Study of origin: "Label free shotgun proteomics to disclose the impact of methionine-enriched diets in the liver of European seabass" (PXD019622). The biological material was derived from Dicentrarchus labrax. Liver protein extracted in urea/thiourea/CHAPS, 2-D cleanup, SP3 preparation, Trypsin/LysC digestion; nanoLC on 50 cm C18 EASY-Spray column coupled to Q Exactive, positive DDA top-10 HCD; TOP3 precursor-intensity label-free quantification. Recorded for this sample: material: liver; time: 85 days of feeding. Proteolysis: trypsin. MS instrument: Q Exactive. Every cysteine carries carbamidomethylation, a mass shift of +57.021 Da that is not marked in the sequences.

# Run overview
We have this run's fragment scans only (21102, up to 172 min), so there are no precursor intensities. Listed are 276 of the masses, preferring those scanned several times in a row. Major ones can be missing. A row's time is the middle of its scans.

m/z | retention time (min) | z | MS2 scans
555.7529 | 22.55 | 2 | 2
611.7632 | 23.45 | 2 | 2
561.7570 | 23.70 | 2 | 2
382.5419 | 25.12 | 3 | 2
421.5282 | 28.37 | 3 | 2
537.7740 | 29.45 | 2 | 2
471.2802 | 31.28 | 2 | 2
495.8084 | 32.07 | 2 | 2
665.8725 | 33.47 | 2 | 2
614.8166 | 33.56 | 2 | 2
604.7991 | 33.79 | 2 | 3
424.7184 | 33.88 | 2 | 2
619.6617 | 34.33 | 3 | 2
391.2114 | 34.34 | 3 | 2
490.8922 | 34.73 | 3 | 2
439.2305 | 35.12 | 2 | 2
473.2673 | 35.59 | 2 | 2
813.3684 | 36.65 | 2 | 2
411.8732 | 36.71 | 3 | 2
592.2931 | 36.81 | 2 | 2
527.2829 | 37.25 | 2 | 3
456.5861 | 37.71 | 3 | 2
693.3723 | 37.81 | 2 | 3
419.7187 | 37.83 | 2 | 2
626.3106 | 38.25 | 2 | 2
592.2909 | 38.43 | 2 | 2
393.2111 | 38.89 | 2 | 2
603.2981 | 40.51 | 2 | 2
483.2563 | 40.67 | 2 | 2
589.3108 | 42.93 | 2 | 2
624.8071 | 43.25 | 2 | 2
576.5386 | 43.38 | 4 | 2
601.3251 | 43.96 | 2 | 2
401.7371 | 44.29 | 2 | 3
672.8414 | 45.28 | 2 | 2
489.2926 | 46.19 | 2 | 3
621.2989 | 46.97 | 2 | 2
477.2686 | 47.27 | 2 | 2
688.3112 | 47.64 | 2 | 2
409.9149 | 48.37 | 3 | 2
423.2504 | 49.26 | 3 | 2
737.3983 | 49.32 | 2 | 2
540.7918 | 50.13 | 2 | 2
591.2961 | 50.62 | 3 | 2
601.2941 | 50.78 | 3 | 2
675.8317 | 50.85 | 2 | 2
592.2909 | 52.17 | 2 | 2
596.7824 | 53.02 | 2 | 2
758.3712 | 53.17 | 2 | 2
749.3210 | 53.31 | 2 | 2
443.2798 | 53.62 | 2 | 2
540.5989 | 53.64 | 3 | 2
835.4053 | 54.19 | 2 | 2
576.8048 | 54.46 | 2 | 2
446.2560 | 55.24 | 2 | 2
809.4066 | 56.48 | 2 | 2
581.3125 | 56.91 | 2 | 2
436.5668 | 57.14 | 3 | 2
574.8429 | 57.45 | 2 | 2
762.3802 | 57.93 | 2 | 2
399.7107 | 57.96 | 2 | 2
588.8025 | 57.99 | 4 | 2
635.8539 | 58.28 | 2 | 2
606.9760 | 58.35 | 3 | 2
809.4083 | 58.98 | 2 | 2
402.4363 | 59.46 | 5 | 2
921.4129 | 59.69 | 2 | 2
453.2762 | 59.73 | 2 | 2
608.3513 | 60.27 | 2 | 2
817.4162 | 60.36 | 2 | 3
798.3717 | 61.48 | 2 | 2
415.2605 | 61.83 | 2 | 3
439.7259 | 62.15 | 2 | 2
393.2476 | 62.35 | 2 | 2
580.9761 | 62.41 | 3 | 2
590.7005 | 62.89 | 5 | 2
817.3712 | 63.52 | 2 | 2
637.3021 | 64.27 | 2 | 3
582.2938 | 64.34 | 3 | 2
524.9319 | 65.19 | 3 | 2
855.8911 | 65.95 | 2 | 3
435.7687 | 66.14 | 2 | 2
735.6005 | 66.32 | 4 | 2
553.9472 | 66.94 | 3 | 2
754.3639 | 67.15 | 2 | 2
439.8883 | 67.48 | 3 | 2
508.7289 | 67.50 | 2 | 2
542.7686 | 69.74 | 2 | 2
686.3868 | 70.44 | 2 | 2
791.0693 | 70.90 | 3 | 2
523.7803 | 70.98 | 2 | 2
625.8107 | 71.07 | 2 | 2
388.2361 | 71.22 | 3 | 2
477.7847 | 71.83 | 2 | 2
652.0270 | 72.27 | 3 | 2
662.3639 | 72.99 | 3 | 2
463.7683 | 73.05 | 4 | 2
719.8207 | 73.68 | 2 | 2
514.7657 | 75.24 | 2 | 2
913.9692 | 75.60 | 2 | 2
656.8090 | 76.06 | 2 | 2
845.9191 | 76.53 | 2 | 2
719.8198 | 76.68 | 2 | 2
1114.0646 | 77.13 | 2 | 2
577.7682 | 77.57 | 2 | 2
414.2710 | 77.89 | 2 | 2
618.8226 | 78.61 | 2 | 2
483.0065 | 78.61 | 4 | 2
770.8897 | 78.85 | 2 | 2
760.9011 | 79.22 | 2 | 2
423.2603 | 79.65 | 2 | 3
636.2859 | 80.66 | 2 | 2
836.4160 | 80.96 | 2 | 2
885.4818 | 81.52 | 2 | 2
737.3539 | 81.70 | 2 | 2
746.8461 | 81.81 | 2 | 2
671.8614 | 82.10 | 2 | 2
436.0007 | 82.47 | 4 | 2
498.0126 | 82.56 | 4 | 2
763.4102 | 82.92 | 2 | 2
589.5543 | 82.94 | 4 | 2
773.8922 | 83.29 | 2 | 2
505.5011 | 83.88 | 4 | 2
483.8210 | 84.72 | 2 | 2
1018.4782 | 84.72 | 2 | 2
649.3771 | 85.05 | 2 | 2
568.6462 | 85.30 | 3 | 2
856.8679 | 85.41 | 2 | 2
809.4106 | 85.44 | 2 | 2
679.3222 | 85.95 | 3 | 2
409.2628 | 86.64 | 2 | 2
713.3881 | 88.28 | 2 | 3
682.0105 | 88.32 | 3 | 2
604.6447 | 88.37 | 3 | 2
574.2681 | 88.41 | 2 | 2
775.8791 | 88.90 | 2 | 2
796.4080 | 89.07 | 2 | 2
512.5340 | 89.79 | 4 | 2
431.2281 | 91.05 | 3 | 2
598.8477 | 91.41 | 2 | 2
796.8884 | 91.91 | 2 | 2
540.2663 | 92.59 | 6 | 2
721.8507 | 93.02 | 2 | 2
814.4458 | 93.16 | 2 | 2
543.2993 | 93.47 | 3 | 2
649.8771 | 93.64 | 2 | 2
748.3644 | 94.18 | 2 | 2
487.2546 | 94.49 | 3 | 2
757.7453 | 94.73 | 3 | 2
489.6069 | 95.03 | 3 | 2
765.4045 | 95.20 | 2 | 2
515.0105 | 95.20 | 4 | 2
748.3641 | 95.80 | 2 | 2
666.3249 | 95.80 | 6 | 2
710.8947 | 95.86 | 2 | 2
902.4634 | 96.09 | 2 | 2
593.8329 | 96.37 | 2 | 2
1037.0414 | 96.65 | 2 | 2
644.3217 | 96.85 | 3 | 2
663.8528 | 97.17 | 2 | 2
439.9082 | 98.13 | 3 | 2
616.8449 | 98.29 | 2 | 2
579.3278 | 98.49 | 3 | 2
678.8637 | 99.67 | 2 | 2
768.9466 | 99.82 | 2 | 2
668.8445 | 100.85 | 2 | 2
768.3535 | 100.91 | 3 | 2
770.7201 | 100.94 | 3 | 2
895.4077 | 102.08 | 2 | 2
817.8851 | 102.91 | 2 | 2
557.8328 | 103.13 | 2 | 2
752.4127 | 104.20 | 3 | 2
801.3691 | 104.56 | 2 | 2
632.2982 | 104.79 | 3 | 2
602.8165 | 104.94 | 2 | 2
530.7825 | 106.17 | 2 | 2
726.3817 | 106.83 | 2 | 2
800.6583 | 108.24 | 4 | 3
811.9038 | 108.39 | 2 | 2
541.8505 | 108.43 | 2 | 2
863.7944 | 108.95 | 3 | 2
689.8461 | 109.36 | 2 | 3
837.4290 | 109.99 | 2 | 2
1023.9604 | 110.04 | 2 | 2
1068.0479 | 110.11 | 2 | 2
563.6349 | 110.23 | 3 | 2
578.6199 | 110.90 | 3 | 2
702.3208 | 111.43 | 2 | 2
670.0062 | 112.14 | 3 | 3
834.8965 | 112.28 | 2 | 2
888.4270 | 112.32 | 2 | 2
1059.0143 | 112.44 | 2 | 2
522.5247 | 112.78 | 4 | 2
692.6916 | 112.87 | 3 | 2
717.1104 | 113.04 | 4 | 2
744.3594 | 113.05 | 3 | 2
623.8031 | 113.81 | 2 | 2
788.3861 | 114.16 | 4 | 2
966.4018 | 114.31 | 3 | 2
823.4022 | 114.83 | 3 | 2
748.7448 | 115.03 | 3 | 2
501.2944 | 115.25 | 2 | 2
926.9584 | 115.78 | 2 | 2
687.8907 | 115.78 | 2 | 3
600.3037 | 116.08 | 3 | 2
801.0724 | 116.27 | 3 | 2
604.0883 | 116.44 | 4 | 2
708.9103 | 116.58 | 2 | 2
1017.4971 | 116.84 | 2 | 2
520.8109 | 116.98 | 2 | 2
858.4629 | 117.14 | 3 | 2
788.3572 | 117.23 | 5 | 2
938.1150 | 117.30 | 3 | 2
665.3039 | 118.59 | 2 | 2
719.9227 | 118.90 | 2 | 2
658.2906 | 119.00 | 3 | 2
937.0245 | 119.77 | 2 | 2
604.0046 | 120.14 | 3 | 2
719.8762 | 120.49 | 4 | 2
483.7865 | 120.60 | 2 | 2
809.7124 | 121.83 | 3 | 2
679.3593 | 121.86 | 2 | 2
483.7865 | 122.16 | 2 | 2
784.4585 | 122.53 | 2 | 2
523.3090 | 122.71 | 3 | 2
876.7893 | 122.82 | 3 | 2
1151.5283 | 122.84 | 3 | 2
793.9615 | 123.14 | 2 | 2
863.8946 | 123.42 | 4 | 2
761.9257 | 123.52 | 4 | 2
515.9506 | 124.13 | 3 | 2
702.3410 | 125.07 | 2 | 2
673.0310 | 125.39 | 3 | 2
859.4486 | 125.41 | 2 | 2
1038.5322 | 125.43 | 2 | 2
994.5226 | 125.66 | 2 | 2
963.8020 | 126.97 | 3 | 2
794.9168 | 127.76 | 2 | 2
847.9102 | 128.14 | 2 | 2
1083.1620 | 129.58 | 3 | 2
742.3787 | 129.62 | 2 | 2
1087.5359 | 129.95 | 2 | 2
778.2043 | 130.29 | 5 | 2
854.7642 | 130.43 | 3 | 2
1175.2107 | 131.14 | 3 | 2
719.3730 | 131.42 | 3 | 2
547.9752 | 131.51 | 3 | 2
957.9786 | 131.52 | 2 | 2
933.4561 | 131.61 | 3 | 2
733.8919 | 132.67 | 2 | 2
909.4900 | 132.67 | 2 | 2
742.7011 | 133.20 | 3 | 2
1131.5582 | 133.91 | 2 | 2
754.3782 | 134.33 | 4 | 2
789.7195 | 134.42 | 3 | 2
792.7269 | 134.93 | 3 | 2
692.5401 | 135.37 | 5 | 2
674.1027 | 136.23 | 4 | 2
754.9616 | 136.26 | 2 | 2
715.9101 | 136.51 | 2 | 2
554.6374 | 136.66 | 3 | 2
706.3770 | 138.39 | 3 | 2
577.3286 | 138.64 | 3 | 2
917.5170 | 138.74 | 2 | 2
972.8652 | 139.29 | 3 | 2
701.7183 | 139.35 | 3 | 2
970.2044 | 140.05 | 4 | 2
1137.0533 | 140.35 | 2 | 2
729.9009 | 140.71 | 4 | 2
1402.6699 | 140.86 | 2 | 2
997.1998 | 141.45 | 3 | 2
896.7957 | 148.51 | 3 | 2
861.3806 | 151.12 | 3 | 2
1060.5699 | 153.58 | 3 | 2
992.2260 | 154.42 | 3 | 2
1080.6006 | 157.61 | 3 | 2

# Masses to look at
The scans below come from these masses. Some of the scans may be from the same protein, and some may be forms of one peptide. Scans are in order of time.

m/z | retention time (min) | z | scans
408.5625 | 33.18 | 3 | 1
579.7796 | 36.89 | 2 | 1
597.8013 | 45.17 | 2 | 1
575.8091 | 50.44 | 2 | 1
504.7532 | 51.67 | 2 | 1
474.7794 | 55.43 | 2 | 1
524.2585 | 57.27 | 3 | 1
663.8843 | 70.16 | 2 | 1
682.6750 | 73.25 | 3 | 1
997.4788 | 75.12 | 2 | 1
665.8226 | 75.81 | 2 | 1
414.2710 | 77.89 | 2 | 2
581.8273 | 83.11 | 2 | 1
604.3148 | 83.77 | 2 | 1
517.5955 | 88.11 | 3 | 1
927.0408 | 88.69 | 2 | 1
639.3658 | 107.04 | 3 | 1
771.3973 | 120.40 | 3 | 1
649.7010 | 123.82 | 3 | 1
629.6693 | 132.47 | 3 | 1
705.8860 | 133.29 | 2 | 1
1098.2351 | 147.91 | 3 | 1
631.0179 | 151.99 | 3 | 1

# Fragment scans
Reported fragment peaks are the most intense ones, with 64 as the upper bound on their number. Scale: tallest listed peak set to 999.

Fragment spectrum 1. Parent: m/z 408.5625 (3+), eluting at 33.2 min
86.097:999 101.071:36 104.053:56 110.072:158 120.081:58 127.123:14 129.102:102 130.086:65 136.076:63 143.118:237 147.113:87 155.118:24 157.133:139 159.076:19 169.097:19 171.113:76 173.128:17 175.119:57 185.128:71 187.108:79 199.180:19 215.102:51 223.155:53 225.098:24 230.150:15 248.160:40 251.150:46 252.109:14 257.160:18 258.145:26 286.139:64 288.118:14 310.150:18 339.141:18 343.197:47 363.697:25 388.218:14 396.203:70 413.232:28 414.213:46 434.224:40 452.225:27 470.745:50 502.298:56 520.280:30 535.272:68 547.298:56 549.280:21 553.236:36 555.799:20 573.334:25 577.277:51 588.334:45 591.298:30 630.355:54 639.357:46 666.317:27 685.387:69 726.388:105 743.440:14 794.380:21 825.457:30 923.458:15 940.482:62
Ion assignments: 147.11 y1+; 502.30 y4+; 639.36 y5+; 726.39 y6+; 363.70 y6++; 825.46 y7+; 413.23 y7++; 940.48 y8+; 470.75 y8++; 520.28 y9++; 555.80 y10++; 185.13 b2+; 129.10 y1-H2O+; 130.09 y1-NH3+; 257.16 y2-H2O+; 258.15 y2-NH3+; 923.46 y8-NH3+; 157.13 a2+; 143.12 internal AV-CO; 169.10 internal VS-H2O; 171.11 internal AV; 187.11 internal VS; 215.10 internal VD; 225.10 internal SH; 252.11 internal HN; 286.14 internal AVD; 339.14 internal SHN; 452.23 internal SHNL; 86.10 immonium L/I; 101.07 immonium Q; 110.07 immonium H
Matches:
1) IAVDVSHNLQK (99%)
Source protein: Serpin H1 (serpinh1b, A0A8C4E9L8)

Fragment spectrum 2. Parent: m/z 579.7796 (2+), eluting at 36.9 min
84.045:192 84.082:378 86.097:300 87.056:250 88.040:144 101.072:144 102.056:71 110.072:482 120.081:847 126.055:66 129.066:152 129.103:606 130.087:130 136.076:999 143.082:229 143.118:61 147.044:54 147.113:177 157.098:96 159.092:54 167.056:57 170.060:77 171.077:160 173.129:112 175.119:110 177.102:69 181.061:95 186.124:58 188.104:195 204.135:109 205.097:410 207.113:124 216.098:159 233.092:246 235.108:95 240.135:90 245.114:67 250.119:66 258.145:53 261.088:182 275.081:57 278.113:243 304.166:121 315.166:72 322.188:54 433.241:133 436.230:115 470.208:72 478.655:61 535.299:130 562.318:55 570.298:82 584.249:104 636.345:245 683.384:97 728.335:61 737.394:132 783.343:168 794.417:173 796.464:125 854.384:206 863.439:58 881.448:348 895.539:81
Ion assignments: 175.12 y1+; 322.19 y2+; 436.23 y3+; 535.30 y4+; 636.35 y5+; 737.39 y6+; 794.42 y7+; 881.45 y8+; 278.11 b2+; 863.44 y8-H2O+; 261.09 b2-NH3+; 250.12 a2+; 315.17 internal TVN; 87.06 immonium N; 120.08 immonium F; 136.08 immonium Y
Matches:
1) YNSGTTVNFR (99%)
Source protein: Rho GTPase-activating protein 1 (arhgap1, A0A8P4KTJ4)

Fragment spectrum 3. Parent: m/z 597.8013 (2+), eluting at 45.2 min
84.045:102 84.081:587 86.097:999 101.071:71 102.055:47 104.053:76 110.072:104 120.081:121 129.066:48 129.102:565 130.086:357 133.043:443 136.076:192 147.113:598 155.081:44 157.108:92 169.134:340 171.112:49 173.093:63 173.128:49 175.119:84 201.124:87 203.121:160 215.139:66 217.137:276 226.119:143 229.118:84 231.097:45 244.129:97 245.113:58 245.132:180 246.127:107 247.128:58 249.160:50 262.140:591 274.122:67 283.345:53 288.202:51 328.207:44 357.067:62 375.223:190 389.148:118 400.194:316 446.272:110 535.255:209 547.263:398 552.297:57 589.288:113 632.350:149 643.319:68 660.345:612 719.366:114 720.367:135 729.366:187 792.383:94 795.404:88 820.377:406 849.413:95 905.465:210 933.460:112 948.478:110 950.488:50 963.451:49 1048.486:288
Ion assignments: 147.11 y1+; 262.14 y2+; 375.22 y3+; 535.26 y4+; 795.40 y6+; 400.19 b3+; 547.26 b4+; 660.35 b5+; 820.38 b6+; 933.46 b7+; 1048.49 b8+; 129.10 y1-H2O+; 130.09 y1-NH3+; 244.13 y2-H2O+; 245.11 y2-NH3+; 643.32 b5-NH3+; 632.35 a5+; 792.38 a6+; 905.47 a7+; 589.29 precursor-NH3++; 201.12 internal LD-CO; 229.12 internal LD; 246.13 internal IC-CO; 274.12 internal IC; 389.15 internal CLD; 84.05 immonium Q-NH3; 84.08 immonium K-NH3; 86.10 immonium L/I; 101.07 immonium Q; 120.08 immonium F; 133.04 immonium C(cam)
Matches:
1) RQDFICLDK (99%)
Source protein: Mono-ADP ribosylhydrolase 2 (macrod2, A0A8C4DBG9)

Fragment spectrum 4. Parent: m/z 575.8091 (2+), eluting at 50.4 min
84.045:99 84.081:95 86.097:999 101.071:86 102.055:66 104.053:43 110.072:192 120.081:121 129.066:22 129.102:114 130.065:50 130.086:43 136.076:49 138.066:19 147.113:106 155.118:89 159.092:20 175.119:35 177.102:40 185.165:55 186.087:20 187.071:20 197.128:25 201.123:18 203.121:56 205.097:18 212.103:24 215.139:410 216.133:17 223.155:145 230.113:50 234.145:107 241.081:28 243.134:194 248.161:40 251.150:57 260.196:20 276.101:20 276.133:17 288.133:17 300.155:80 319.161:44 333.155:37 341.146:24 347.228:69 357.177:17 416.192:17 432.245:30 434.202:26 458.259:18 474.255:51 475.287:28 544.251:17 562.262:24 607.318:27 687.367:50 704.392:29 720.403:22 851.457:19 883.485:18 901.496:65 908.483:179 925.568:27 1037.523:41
Ion assignments: 147.11 y1+; 234.15 y2+; 347.23 y3+; 475.29 y4+; 704.39 y6+; 851.46 y7+; 908.48 y8+; 1037.52 y9+; 243.13 b2+; 300.16 b3+; 129.10 y1-H2O+; 130.09 y1-NH3+; 216.13 y2-H2O+; 458.26 y4-NH3+; 687.37 y6-NH3+; 215.14 a2+; 177.10 internal GF-CO; 187.07 internal EG; 201.12 internal IS; 205.10 internal GF; 212.10 internal QT-H2O; 230.11 internal QT; 276.13 internal FQ; 333.16 internal GFQ; 434.20 internal GFQT; 84.05 immonium E-H2O; 84.08 immonium K-NH3; 86.10 immonium L/I; 101.07 immonium Q; 102.06 immonium E; 120.08 immonium F
Matches:
1) IEGFQTQISK (99%)
Source protein: Proteasome activator complex subunit 1 (psme1, A0A8C4DS45)

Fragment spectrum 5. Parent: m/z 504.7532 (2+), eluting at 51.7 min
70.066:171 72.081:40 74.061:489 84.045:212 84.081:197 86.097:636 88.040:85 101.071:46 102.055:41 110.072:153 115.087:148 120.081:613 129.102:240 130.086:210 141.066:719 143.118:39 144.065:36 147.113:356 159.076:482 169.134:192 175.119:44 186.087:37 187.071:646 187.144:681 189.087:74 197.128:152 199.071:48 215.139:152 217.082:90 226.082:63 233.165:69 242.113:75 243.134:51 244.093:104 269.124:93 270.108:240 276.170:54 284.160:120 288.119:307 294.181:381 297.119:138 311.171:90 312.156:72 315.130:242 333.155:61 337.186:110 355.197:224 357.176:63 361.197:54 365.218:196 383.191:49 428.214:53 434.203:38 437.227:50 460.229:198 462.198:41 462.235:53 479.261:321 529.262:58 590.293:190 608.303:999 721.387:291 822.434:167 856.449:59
Ion assignments: 147.11 y1+; 294.18 y2+; 365.22 y3+; 479.26 y4+; 608.30 y5+; 721.39 y6+; 361.20 y6++; 822.43 y7+; 187.07 b2+; 288.12 b3+; 129.10 y1-H2O+; 130.09 y1-NH3+; 276.17 y2-H2O+; 462.24 y4-NH3+; 590.29 y5-H2O+; 460.23 y8-H2O++; 270.11 b3-H2O+; 383.19 b4-H2O+; 159.08 a2+; 186.09 internal NA; 187.14 internal TI-CO; 189.09 internal DT-CO; 197.13 internal TI-H2O; 199.07 internal DT-H2O; 215.14 internal TI; 217.08 internal DT; 226.08 internal EN-H2O; 243.13 internal IE; 244.09 internal EN; 297.12 internal ENA-H2O; 315.13 internal ENA; 333.16 internal NAF; 357.18 internal IEN; 428.21 internal IENA; 462.20 internal ENAF; 74.06 immonium T; 84.05 immonium E-H2O; 84.08 immonium K-NH3; 86.10 immonium L/I; 88.04 immonium D; 102.06 immonium E; 120.08 immonium F
Matches:
1) ADTIENAFK (99%)
Source protein: Hemopexin (Wap65, A1YTM9)

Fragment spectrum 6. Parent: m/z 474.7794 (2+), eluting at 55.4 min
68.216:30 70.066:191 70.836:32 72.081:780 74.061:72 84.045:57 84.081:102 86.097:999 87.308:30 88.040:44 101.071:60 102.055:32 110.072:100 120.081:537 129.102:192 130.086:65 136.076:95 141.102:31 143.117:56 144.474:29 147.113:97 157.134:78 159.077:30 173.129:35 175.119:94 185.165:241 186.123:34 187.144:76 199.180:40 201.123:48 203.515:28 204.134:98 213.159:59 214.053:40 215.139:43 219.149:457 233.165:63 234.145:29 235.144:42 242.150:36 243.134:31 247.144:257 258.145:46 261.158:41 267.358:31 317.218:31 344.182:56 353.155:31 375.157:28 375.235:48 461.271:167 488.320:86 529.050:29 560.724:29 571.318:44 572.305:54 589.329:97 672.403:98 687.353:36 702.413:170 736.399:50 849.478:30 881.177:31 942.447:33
Ion assignments: 147.11 y1+; 204.13 y2+; 317.22 y3+; 702.41 y6+; 849.48 y7+; 247.14 b2+; 129.10 y1-H2O+; 130.09 y1-NH3+; 186.12 y2-H2O+; 219.15 a2+; 215.14 internal EL-CO; 243.13 internal EL; 258.15 internal KE; 72.08 immonium V; 84.05 immonium E-H2O; 84.08 immonium K-NH3; 86.10 immonium L/I; 101.07 immonium Q; 102.06 immonium E; 120.08 immonium F
Matches:
1) VFQKELGK (55%)
2) VFISNLQK (20%)
Source protein: Dystonin (A0A8C4NX57), if the peptide is right

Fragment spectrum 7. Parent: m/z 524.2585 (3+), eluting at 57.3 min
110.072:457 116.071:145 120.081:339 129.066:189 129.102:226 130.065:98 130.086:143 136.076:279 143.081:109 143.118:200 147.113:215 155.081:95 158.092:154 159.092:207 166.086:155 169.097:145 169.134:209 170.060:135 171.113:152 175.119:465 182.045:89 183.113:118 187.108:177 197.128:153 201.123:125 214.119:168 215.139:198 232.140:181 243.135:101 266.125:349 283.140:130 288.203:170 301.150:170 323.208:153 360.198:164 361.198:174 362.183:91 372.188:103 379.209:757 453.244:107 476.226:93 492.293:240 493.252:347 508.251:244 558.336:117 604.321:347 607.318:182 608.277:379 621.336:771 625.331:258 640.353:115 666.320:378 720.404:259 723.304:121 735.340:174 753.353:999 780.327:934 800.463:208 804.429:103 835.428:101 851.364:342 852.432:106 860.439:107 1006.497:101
Ion assignments: 175.12 y1+; 232.14 y2+; 493.25 y4+; 608.28 y5+; 723.30 y6+; 780.33 y7+; 851.36 y8+; 266.13 b2+; 379.21 b3+; 492.29 b4+; 621.34 b5+; 720.40 b6+; 158.09 y1-NH3+; 476.23 y4-NH3+; 361.20 b3-H2O+; 362.18 b3-NH3+; 129.07 internal AG; 143.12 internal VA-CO; 171.11 internal VA; 215.14 internal IE-CO; 243.14 internal IE; 110.07 immonium H; 120.08 immonium F
Matches:
1) HQIIEVAGDDNFGR (99%)
Source protein: Rho GTPase-activating protein 1 (arhgap1, A0A8P4KTJ4)

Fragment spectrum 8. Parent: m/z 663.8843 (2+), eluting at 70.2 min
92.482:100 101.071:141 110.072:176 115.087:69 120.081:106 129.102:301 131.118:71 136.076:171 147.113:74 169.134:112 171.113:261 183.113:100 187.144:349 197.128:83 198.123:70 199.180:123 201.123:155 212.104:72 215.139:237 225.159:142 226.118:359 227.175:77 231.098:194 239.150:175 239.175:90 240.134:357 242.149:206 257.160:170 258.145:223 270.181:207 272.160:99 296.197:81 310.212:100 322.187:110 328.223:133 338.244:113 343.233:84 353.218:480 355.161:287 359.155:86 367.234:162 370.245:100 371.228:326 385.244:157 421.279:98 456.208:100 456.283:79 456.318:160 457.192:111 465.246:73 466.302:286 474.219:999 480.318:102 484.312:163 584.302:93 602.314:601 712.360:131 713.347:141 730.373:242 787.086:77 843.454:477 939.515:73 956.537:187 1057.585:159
Ion assignments: 474.22 y4+; 602.31 y5+; 730.37 y6+; 843.45 y7+; 956.54 y8+; 1057.59 y9+; 171.11 b2+; 270.18 b3+; 371.23 b4+; 484.31 b5+; 231.10 y2-H2O+; 359.16 y3-H2O+; 456.21 y4-H2O+; 457.19 y4-NH3+; 584.30 y5-H2O+; 712.36 y6-H2O+; 713.35 y6-NH3+; 939.52 y8-NH3+; 353.22 b4-H2O+; 466.30 b5-H2O+; 343.23 a4+; 456.32 a5+; 183.11 internal VT-H2O; 187.14 internal TL-CO; 197.13 internal TL-H2O; 198.12 internal PQ-CO; 199.18 internal LL-CO; 201.12 internal VT; 215.14 internal TL; 226.12 internal PQ; 227.18 internal LL; 240.13 internal GVT-H2O; 242.15 internal LQ; 257.16 internal QK; 258.15 internal GVT; 310.21 internal TLL-H2O; 328.22 internal TLL; 355.16 internal PQE; 370.25 internal LQK; 456.28 internal TLLQ; 101.07 immonium Q
Matches:
1) LGVTLLQKPQET (99%)
Source protein: Transmembrane protein 14C (tmem14ca, A0A8P4K6B7)

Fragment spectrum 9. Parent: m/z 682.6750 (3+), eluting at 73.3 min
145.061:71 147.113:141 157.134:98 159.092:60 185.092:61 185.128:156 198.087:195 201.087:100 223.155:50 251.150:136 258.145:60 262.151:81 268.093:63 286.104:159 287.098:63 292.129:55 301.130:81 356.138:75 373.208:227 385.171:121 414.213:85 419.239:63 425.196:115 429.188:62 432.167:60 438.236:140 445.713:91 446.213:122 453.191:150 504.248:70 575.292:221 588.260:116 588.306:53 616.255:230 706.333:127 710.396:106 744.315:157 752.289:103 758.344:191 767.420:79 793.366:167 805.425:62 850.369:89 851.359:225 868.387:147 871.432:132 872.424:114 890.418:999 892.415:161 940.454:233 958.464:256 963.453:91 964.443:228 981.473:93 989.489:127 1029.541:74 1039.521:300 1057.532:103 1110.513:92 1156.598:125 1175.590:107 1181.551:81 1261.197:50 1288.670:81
Ion assignments: 147.11 y1+; 438.24 y3+; 575.29 y4+; 706.33 y5+; 793.37 y6+; 890.42 y7+; 445.71 y7++; 989.49 y8+; 1175.59 y10+; 1288.67 y11+; 145.06 b2+; 758.34 b7+; 871.43 b8+; 958.46 b9+; 1057.53 b10+; 1156.60 b11+; 258.15 y2-NH3+; 198.09 b3-H2O+; 940.45 b9-H2O+; 1039.52 b10-H2O+; 1029.54 a10+; 185.09 internal PS; 201.09 internal AE; 223.16 internal LH-CO; 251.15 internal LH; 292.13 internal YQ; 301.13 internal HY; 356.14 internal SMH; 414.21 internal YLH; 429.19 internal HYQ; 432.17 internal MHY; 453.19 internal PSMH; 616.26 internal PSMHY; 744.32 internal PSMHYQ
Matches:
1) GSAEYLHLSVVPSMHYQK (99%)
Source protein: Carnitine O-palmitoyltransferase 2, mitochondrial (cpt2, A0A8C4GJM7)

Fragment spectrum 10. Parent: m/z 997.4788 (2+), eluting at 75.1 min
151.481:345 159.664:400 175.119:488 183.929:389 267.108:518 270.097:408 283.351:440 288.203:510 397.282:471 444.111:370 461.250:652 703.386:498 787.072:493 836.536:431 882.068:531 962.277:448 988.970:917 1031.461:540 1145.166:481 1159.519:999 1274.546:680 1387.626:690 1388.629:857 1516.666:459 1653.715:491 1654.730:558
Ion assignments: 175.12 y1+; 288.20 y2+; 1031.46 y7+; 1159.52 y8+; 1274.55 y9+; 1387.63 y10+; 1516.67 y11+; 461.25 b4-NH3+; 988.97 precursor-NH3++; 267.11 internal HE; 1388.63 y10+ M+1
Matches:
1) QLVHELDQYQYCELR (99%)
Source protein: Proteasome activator complex subunit 1 (psme1, A0A8C4DS45)

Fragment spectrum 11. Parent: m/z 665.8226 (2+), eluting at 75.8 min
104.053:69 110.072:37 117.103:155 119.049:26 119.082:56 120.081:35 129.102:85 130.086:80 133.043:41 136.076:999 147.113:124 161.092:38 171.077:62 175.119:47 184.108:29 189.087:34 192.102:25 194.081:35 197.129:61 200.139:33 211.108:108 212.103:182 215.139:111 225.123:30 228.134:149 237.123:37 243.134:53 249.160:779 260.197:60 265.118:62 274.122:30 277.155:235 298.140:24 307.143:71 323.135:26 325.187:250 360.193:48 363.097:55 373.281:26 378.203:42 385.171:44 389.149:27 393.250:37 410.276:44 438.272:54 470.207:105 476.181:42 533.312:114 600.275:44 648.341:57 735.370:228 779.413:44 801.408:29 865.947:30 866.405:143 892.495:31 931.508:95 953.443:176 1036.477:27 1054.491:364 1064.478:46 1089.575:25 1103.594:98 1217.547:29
Ion assignments: 147.11 y1+; 260.20 y2+; 373.28 y3+; 533.31 y4+; 648.34 y5+; 735.37 y6+; 866.41 y7+; 953.44 y8+; 1054.49 y9+; 1217.55 y10+; 277.16 b2+; 378.20 b3+; 129.10 y1-H2O+; 130.09 y1-NH3+; 1036.48 y9-H2O+; 600.28 y10-H2O++; 360.19 b3-H2O+; 249.16 a2+; 161.09 internal TS-CO; 171.08 internal TS-H2O; 189.09 internal TS; 237.12 internal YT-CO; 265.12 internal YT; 274.12 internal CL; 363.10 internal SDC; 389.15 internal DCL; 476.18 internal SDCL; 104.05 immonium M; 133.04 immonium C(cam); 136.08 immonium Y
Matches:
1) LYTSMSDCLIK (99%)
Source protein: Mitochondrial glutamate carrier 1 (slc25a22a, A0A8P4G680)

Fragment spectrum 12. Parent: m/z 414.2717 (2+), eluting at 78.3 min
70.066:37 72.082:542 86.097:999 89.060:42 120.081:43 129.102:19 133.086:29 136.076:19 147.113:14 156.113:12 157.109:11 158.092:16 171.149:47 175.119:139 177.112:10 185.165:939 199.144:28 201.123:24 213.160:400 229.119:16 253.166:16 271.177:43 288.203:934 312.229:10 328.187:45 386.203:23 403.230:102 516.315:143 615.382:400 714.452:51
Ion assignments: 175.12 y1+; 288.20 y2+; 403.23 y3+; 516.32 y4+; 615.38 y5+; 714.45 y6+; 213.16 b2+; 312.23 b3+; 157.11 y1-H2O+; 158.09 y1-NH3+; 271.18 y2-NH3+; 386.20 y3-NH3+; 185.17 a2+; 171.15 internal VV-CO; 199.14 internal VV; 201.12 internal LD-CO; 229.12 internal LD; 328.19 internal VLD; 72.08 immonium V; 86.10 immonium L/I
Matches:
1) LVVLDIR (98%)
Source protein: Proteasome activator complex subunit 1 (psme1, A0A8C4DS45)

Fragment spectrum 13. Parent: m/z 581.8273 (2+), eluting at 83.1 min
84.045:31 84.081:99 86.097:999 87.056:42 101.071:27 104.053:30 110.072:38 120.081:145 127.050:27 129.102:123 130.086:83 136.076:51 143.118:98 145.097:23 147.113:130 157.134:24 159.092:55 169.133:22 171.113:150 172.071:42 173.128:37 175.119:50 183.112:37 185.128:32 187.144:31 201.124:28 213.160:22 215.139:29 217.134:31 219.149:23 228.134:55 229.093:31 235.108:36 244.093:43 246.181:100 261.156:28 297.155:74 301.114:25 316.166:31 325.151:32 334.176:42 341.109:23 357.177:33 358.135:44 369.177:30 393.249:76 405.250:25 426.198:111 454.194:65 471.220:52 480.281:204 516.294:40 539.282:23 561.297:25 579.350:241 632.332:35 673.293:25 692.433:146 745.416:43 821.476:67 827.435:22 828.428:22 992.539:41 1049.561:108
Ion assignments: 147.11 y1+; 246.18 y2+; 393.25 y3+; 480.28 y4+; 579.35 y5+; 692.43 y6+; 821.48 y7+; 992.54 y9+; 1049.56 y10+; 171.11 b2+; 228.13 b3+; 471.22 b5+; 129.10 y1-H2O+; 130.09 y1-NH3+; 325.15 b4-NH3+; 454.19 b5-NH3+; 143.12 a2+; 172.07 internal GN; 213.16 internal IV; 229.09 internal GGN; 235.11 internal SF; 244.09 internal NE; 301.11 internal GNE; 316.17 internal VSF-H2O; 334.18 internal VSF; 357.18 internal NEI; 358.14 internal GGNE; 84.05 immonium E-H2O; 84.08 immonium K-NH3; 86.10 immonium L/I; 87.06 immonium N; 120.08 immonium F
Matches:
1) LGGNEIVSFVK (99%)
Source protein: Dolichol-phosphate mannosyltransferase subunit 1 (A0A8P4GKU2)

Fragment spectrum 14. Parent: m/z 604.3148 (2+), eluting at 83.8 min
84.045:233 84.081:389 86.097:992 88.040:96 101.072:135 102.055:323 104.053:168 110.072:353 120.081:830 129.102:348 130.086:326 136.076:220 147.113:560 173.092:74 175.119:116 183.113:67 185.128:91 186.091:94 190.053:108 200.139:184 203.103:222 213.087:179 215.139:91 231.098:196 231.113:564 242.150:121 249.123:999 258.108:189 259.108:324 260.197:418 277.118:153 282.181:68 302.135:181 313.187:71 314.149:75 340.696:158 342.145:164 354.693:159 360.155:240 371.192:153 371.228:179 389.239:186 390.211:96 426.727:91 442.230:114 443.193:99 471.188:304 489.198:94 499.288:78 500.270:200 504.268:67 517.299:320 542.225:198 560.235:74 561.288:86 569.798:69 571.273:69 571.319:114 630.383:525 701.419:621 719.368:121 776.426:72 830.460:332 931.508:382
Ion assignments: 147.11 y1+; 260.20 y2+; 389.24 y3+; 517.30 y4+; 630.38 y5+; 701.42 y6+; 830.46 y7+; 931.51 y8+; 277.12 b2+; 129.10 y1-H2O+; 130.09 y1-NH3+; 371.23 y3-H2O+; 499.29 y4-H2O+; 500.27 y4-NH3+; 259.11 b2-H2O+; 360.16 b3-H2O+; 489.20 b4-H2O+; 560.24 b5-H2O+; 102.06 a1+; 249.12 a2+; 185.13 internal AL; 203.10 internal TE-CO; 213.09 internal TE-H2O; 231.10 internal TE; 242.15 internal LQ; 258.11 internal QE; 302.14 internal TEA; 313.19 internal ALQ; 371.19 internal LQE; 442.23 internal EALQ; 84.05 immonium E-H2O; 84.08 immonium K-NH3; 86.10 immonium L/I; 101.07 immonium Q; 120.08 immonium F
Matches:
1) EFTEALQELK (99%)
Source protein: MacroH2A.1 histone (LOC127364742, A0A8C4ESS2)

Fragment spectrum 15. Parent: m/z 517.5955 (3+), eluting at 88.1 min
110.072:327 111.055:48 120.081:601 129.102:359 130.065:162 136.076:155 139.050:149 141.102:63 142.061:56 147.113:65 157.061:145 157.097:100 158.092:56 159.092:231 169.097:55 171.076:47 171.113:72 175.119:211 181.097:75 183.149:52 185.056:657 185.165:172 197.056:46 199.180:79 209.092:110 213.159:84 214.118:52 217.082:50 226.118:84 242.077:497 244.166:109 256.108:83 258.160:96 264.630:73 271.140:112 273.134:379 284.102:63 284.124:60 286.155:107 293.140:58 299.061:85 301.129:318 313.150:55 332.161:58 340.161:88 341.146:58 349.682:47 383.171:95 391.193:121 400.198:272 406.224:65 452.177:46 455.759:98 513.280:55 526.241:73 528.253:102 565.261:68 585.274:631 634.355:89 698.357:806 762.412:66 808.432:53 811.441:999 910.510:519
Ion assignments: 147.11 y1+; 157.10 b2+; 585.27 b6+; 698.36 b7+; 811.44 b8+; 129.10 a2+; 136.08 immonium Y
Matches:
1) GVDGQQLLYLDSDK (80%)
Source protein: Neurabin-1 (ppp1r9ala, A0A8C4IZK9), if the peptide is right

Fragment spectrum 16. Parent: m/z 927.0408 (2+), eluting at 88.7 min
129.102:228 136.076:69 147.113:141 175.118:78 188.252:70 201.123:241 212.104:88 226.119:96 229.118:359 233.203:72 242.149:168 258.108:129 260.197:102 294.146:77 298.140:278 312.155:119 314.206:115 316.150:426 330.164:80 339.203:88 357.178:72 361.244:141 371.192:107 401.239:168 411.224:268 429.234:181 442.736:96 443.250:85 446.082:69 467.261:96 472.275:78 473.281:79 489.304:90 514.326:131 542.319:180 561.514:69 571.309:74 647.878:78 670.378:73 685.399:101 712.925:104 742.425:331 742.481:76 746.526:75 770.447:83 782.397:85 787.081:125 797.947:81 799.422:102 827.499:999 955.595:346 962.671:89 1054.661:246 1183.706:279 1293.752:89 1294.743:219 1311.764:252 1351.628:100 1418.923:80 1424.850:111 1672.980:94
Ion assignments: 147.11 y1+; 260.20 y2+; 361.24 y3+; 489.30 y4+; 827.50 y7+; 955.60 y8+; 1054.66 y9+; 1183.71 y10+; 1311.76 y11+; 1424.85 y12+; 712.93 y12++; 229.12 b2+; 316.15 b3+; 429.23 b4+; 542.32 b5+; 670.38 b6+; 799.42 b7+; 129.10 y1-H2O+; 472.28 y4-NH3+; 1293.75 y11-H2O+; 1294.74 y11-NH3+; 647.88 y11-NH3++; 298.14 b3-H2O+; 411.22 b4-H2O+; 782.40 b7-NH3+; 201.12 a2+; 401.24 a4+; 514.33 a5+; 226.12 internal PQ; 242.15 internal LQ; 258.11 internal QE; 312.16 internal ESL-H2O; 314.21 internal SLL; 330.16 internal ESL; 339.20 internal PQI; 357.18 internal QEV; 371.19 internal LQE; 443.25 internal ESLL; 467.26 internal PQIQ
Matches:
1) VESLLQEVKPQIQTLK (99%)
Source protein: Proteasome activator complex subunit 1 (psme1, A0A8C4DS45)

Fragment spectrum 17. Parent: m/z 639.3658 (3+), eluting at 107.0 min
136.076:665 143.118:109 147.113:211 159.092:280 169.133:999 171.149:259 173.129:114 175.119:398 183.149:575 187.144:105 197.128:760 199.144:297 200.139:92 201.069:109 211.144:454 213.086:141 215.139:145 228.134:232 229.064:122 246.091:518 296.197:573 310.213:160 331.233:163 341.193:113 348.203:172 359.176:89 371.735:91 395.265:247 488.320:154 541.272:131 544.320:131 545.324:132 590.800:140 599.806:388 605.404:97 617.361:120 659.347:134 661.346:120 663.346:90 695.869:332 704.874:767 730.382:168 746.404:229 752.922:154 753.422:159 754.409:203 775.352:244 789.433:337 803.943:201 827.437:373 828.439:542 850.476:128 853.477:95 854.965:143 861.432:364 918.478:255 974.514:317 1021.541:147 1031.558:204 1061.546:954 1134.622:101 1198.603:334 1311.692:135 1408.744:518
Ion assignments: 175.12 y1+; 488.32 y4+; 617.36 y5+; 746.40 y6+; 861.43 y7+; 974.51 y8+; 1061.55 y9+; 1198.60 y10+; 599.81 y10++; 1311.69 y11+; 1408.74 y12+; 704.87 y12++; 754.41 y13++; 803.94 y14++; 853.48 y15++; 211.14 b2+; 310.21 b3+; 605.40 b6+; 590.80 y10-H2O++; 695.87 y12-H2O++; 183.15 a2+; 169.13 internal PV-CO; 171.15 internal VV-CO; 187.14 internal TL-CO; 197.13 internal PV; 199.14 internal VV; 215.14 internal TL; 296.20 internal PVV; 348.20 internal PLH; 395.27 internal PVVV; 663.35 internal PLHSLD
Matches:
1) LPVVVPLHSLDEETLVR (99%)
Source protein: ATP-dependent clpX-like chaperone, mitochondrial (clpxb, A0A8C4NR75)
Looks chimeric with: FKTPDFWYPADLQQR [z=3] - 544.32 y4+; 659.35 y5+; 730.38 y6+; 827.44 y7+

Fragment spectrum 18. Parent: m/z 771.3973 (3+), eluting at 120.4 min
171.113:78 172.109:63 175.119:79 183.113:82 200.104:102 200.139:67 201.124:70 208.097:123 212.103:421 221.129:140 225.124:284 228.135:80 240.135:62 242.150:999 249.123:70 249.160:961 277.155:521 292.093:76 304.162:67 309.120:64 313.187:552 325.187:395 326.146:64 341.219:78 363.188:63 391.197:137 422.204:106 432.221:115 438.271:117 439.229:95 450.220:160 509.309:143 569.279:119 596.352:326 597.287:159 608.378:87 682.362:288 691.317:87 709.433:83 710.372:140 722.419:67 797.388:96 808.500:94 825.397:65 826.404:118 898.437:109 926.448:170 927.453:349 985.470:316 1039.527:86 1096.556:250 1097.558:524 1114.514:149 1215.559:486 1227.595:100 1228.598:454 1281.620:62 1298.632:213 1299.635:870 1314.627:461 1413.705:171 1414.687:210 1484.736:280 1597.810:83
Ion assignments: 175.12 y1+; 304.16 y2+; 432.22 y3+; 569.28 y4+; 682.36 y5+; 797.39 y6+; 898.44 y7+; 985.47 y8+; 1114.51 y9+; 1215.56 y10+; 1314.63 y11+; 1413.71 y12+; 1484.74 y13+; 1597.81 y14+; 277.16 b2+; 391.20 b3+; 249.16 a2+; 325.19 internal LNP; 326.15 internal NPN; 341.22 internal NLL; 438.27 internal PNLL; 439.23 internal LNPN; 509.31 internal PNLLA; 608.38 internal PNLLAV
Matches:
1) YLNPNLLAVVTESTDLHQER (99%)
Source protein: ER membrane protein complex subunit 1 (A0A8P4KGG6)
Looks chimeric with: LQAMGLTDLFSSEK [z=2] - 242.15 b2+; 313.19 b3+; 363.19 y3+; 450.22 y4+; 597.29 y5+; 710.37 y6+; 825.40 y7+; 926.45 y8+; 1039.53 y9+; 1096.56 y10+; 1227.60 y11+; 1298.63 y12+

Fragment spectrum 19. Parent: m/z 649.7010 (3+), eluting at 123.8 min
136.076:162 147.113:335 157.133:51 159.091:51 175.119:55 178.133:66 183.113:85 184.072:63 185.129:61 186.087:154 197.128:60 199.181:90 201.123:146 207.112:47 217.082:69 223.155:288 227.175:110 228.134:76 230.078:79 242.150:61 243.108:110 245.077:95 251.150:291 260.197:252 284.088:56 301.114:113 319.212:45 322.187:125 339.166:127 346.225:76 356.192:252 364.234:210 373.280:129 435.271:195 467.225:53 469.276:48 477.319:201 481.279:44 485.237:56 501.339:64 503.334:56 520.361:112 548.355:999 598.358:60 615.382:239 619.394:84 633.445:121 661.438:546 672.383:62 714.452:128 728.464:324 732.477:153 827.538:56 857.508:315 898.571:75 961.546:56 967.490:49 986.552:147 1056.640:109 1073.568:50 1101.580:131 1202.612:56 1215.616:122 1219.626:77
Ion assignments: 147.11 y1+; 260.20 y2+; 373.28 y3+; 501.34 y4+; 615.38 y5+; 728.46 y6+; 857.51 y7+; 986.55 y8+; 1101.58 y9+; 1215.62 y10+; 251.15 b2+; 364.23 b3+; 477.32 b4+; 548.36 b5+; 661.44 b6+; 732.48 b7+; 961.55 b9+; 481.28 b9++; 1219.63 b11+; 598.36 y5-NH3+; 346.23 b3-H2O+; 1073.57 b10-NH3+; 1202.61 b11-NH3+; 223.16 a2+; 520.36 a5+; 633.45 a6+; 157.13 internal LA-CO; 185.13 internal LA; 186.09 internal AN; 199.18 internal IL-CO; 217.08 internal DE-CO; 227.18 internal IL; 228.13 internal LN; 230.08 internal ND; 242.15 internal QL; 243.11 internal NQ; 245.08 internal DE; 301.11 internal AND; 356.19 internal LNQ; 469.28 internal LNQL; 485.24 internal ELNQ
Matches:
1) HILLAIANDEELNQLLK (99%)
Source protein: MacroH2A.1 histone (LOC127364742, A0A8C4ESS2)

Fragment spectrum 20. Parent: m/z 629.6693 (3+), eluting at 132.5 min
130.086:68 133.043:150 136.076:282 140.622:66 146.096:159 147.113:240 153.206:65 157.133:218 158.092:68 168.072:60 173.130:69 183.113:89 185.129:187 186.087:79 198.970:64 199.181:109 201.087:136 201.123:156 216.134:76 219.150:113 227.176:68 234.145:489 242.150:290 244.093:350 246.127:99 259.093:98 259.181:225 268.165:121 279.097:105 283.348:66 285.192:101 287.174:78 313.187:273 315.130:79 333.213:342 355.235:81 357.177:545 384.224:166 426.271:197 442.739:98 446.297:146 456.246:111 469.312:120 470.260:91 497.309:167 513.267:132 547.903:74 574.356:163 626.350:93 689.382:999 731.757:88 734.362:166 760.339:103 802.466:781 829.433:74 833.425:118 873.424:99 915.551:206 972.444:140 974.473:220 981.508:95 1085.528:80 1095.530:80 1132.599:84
Ion assignments: 147.11 y1+; 234.15 y2+; 333.21 y3+; 446.30 y4+; 574.36 y5+; 689.38 y6+; 802.47 y7+; 915.55 y8+; 1132.60 y10+; 185.13 b2+; 242.15 b3+; 313.19 b4+; 426.27 b5+; 497.31 b6+; 626.35 b7+; 972.44 b10+; 1085.53 b11+; 130.09 y1-NH3+; 216.13 y2-H2O+; 157.13 a2+; 285.19 a4+; 469.31 a6+; 199.18 internal LL-CO; 201.09 internal AE; 227.18 internal LL; 244.09 internal DQ; 259.09 internal EE; 357.18 internal LDQ; 456.25 internal DQIV; 470.26 internal LLDQ; 133.04 immonium C(cam)
Matches:
1) LAGALAEEGCLLDQIVSK (75%)

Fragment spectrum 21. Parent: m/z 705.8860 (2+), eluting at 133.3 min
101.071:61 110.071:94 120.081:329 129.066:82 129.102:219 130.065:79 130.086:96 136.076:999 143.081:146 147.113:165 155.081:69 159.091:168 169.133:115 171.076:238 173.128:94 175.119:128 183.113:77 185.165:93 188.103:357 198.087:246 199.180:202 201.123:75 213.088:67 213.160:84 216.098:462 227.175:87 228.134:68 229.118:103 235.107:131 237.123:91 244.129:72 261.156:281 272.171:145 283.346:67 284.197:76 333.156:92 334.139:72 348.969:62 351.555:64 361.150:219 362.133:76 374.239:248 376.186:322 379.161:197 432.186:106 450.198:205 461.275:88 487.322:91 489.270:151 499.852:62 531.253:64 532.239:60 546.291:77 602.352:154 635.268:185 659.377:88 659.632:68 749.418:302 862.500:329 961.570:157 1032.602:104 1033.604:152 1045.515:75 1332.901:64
Ion assignments: 147.11 y1+; 261.16 y2+; 374.24 y3+; 487.32 y4+; 602.35 y5+; 749.42 y6+; 862.50 y7+; 961.57 y8+; 1032.60 y9+; 216.10 b2+; 379.16 b3+; 450.20 b4+; 129.10 y1-H2O+; 130.09 y1-NH3+; 244.13 y2-NH3+; 198.09 b2-H2O+; 361.15 b3-H2O+; 362.13 b3-NH3+; 432.19 b4-H2O+; 531.25 b5-H2O+; 532.24 b5-NH3+; 188.10 a2+; 185.17 internal VL-CO; 199.18 internal II-CO; 201.12 internal DI-CO; 213.16 internal VL; 227.18 internal II; 228.13 internal IN; 229.12 internal DI; 235.11 internal YA; 284.20 internal AVL; 376.19 internal LFD; 489.27 internal LFDI; 120.08 immonium F; 136.08 immonium Y
Matches:
1) NTYAVLFDIINK (99%)
Source protein: Proteasome activator complex subunit 1 (psme1, A0A8C4DS45)

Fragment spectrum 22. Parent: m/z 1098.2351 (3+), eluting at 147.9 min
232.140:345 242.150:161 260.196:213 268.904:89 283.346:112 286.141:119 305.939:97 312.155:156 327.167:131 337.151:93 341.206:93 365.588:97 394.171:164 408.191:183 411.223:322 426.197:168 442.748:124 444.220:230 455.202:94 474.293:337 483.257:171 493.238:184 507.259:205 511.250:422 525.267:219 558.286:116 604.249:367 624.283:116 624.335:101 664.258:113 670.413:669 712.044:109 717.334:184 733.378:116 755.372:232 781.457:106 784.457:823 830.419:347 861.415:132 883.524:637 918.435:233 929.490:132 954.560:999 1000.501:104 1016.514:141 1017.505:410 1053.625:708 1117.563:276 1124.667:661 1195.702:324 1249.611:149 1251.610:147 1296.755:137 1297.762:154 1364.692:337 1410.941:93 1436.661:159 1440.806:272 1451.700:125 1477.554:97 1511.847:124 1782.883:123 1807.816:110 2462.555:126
Ion assignments: 260.20 y2+; 474.29 y4+; 670.41 y6+; 784.46 y7+; 883.52 y8+; 954.56 y9+; 1053.63 y10+; 1124.67 y11+; 1195.70 y12+; 1296.76 y13+; 1440.81 y15+; 1511.85 y16+; 286.14 b3+; 511.25 b6+; 755.37 b8+; 918.44 b9+; 1017.51 b10+; 1251.61 b12+; 1364.69 b13+; 493.24 b6-H2O+; 483.26 a6+; 242.15 internal LAG; 312.16 internal PVD; 408.19 internal PFY; 411.22 internal PVDV; 426.20 internal NPVD; 507.26 internal PFYV; 1297.76 y13+ M+1
Matches:
1) GVEGPAPFYVSFISGCLAGSTAAVAVNPVDVIK (99%)
Source protein: Mitochondrial glutamate carrier 1 (slc25a22a, A0A8P4G680)

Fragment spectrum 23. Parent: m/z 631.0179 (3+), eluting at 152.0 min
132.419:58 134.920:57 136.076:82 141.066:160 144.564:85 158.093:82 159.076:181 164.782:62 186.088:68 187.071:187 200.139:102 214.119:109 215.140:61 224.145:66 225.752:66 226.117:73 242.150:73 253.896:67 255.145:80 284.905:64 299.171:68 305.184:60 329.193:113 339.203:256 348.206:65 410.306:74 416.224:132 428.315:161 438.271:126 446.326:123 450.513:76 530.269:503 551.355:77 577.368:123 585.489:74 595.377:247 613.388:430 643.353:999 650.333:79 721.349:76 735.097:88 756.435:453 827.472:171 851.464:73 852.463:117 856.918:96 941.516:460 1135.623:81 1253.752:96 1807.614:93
Ion assignments: 329.19 y3+; 416.22 y4+; 530.27 y5+; 643.35 y6+; 756.44 y7+; 827.47 y8+; 941.52 y9+; 187.07 b2+; 851.46 b8+; 1135.62 b11+; 158.09 y1-NH3+; 255.15 y2-NH3+; 721.35 b7-NH3+; 159.08 a2+; 186.09 internal NA; 214.12 internal VN; 242.15 internal LQ; 299.17 internal NAI; 339.20 internal PLQ; 438.27 internal PLQV; 551.36 internal PLQVL
Matches:
1) GENPLQVLVNAIINSGPR (99%)
Source protein: Small ribosomal subunit protein uS7 (rps5, A0A8C4GJR1)

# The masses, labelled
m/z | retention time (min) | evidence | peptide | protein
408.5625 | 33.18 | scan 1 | IAVDVSHNLQK | serpinh1b
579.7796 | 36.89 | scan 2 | YNSGTTVNFR | arhgap1
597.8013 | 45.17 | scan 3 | RQDFICLDK | macrod2
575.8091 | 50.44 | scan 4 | IEGFQTQISK | psme1
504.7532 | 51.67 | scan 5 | ADTIENAFK | Wap65
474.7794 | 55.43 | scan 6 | VFQKELGK (uncertain) | Dystonin (A0A8C4NX57), if the peptide is right
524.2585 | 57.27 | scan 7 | HQIIEVAGDDNFGR | arhgap1
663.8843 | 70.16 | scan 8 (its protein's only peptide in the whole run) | LGVTLLQKPQET | tmem14ca (rests on one peptide)
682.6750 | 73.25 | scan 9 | GSAEYLHLSVVPSMHYQK | cpt2
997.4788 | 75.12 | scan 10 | QLVHELDQYQYCELR | psme1
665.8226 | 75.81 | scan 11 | LYTSMSDCLIK | slc25a22a
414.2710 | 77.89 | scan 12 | LVVLDIR | psme1
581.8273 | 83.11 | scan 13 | LGGNEIVSFVK | Dolichol-phosphate mannosyltransferase subunit 1 (A0A8P4GKU2)
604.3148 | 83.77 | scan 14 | EFTEALQELK | MacroH2A.1 histone (A0A8C4ESS2)
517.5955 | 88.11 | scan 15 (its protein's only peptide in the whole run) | GVDGQQLLYLDSDK (uncertain) | ppp1r9ala, if the peptide is right (rests on one peptide)
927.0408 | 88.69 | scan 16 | VESLLQEVKPQIQTLK | psme1
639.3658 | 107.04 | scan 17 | LPVVVPLHSLDEETLVR | clpxb
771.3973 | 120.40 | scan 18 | YLNPNLLAVVTESTDLHQER | ER membrane protein complex subunit 1 (A0A8P4KGG6)
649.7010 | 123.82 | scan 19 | HILLAIANDEELNQLLK | MacroH2A.1 histone (A0A8C4ESS2)
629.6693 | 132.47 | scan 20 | LAGALAEEGCLLDQIVSK (uncertain) | -
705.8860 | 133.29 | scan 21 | NTYAVLFDIINK | psme1
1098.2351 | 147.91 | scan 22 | GVEGPAPFYVSFISGCLAGSTAAVAVNPVDVIK | slc25a22a
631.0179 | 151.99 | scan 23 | GENPLQVLVNAIINSGPR | rps5

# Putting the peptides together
- Scans 2 and 7: 2 peptides of Rho GTPase-activating protein 1 (arhgap1, A0A8P4KTJ4). These scans cover residues 68-81 and 295-304 of its 430 residues.
- Scans 4, 10, 12, 16 and 21: 5 peptides of Proteasome activator complex subunit 1 (psme1, A0A8C4DS45). These scans cover residues 113-128, 170-179 and 202-235 of its 252 residues.
- Scans 11 and 22: 2 peptides of Mitochondrial glutamate carrier 1 (slc25a22a, A0A8P4G680). These scans cover residues 45-55 and 224-256 of its 329 residues.
- Scans 14 and 19: 2 peptides of MacroH2A.1 histone (LOC127364742, A0A8C4ESS2). These scans cover residues 94-110 and 248-257 of its 380 residues.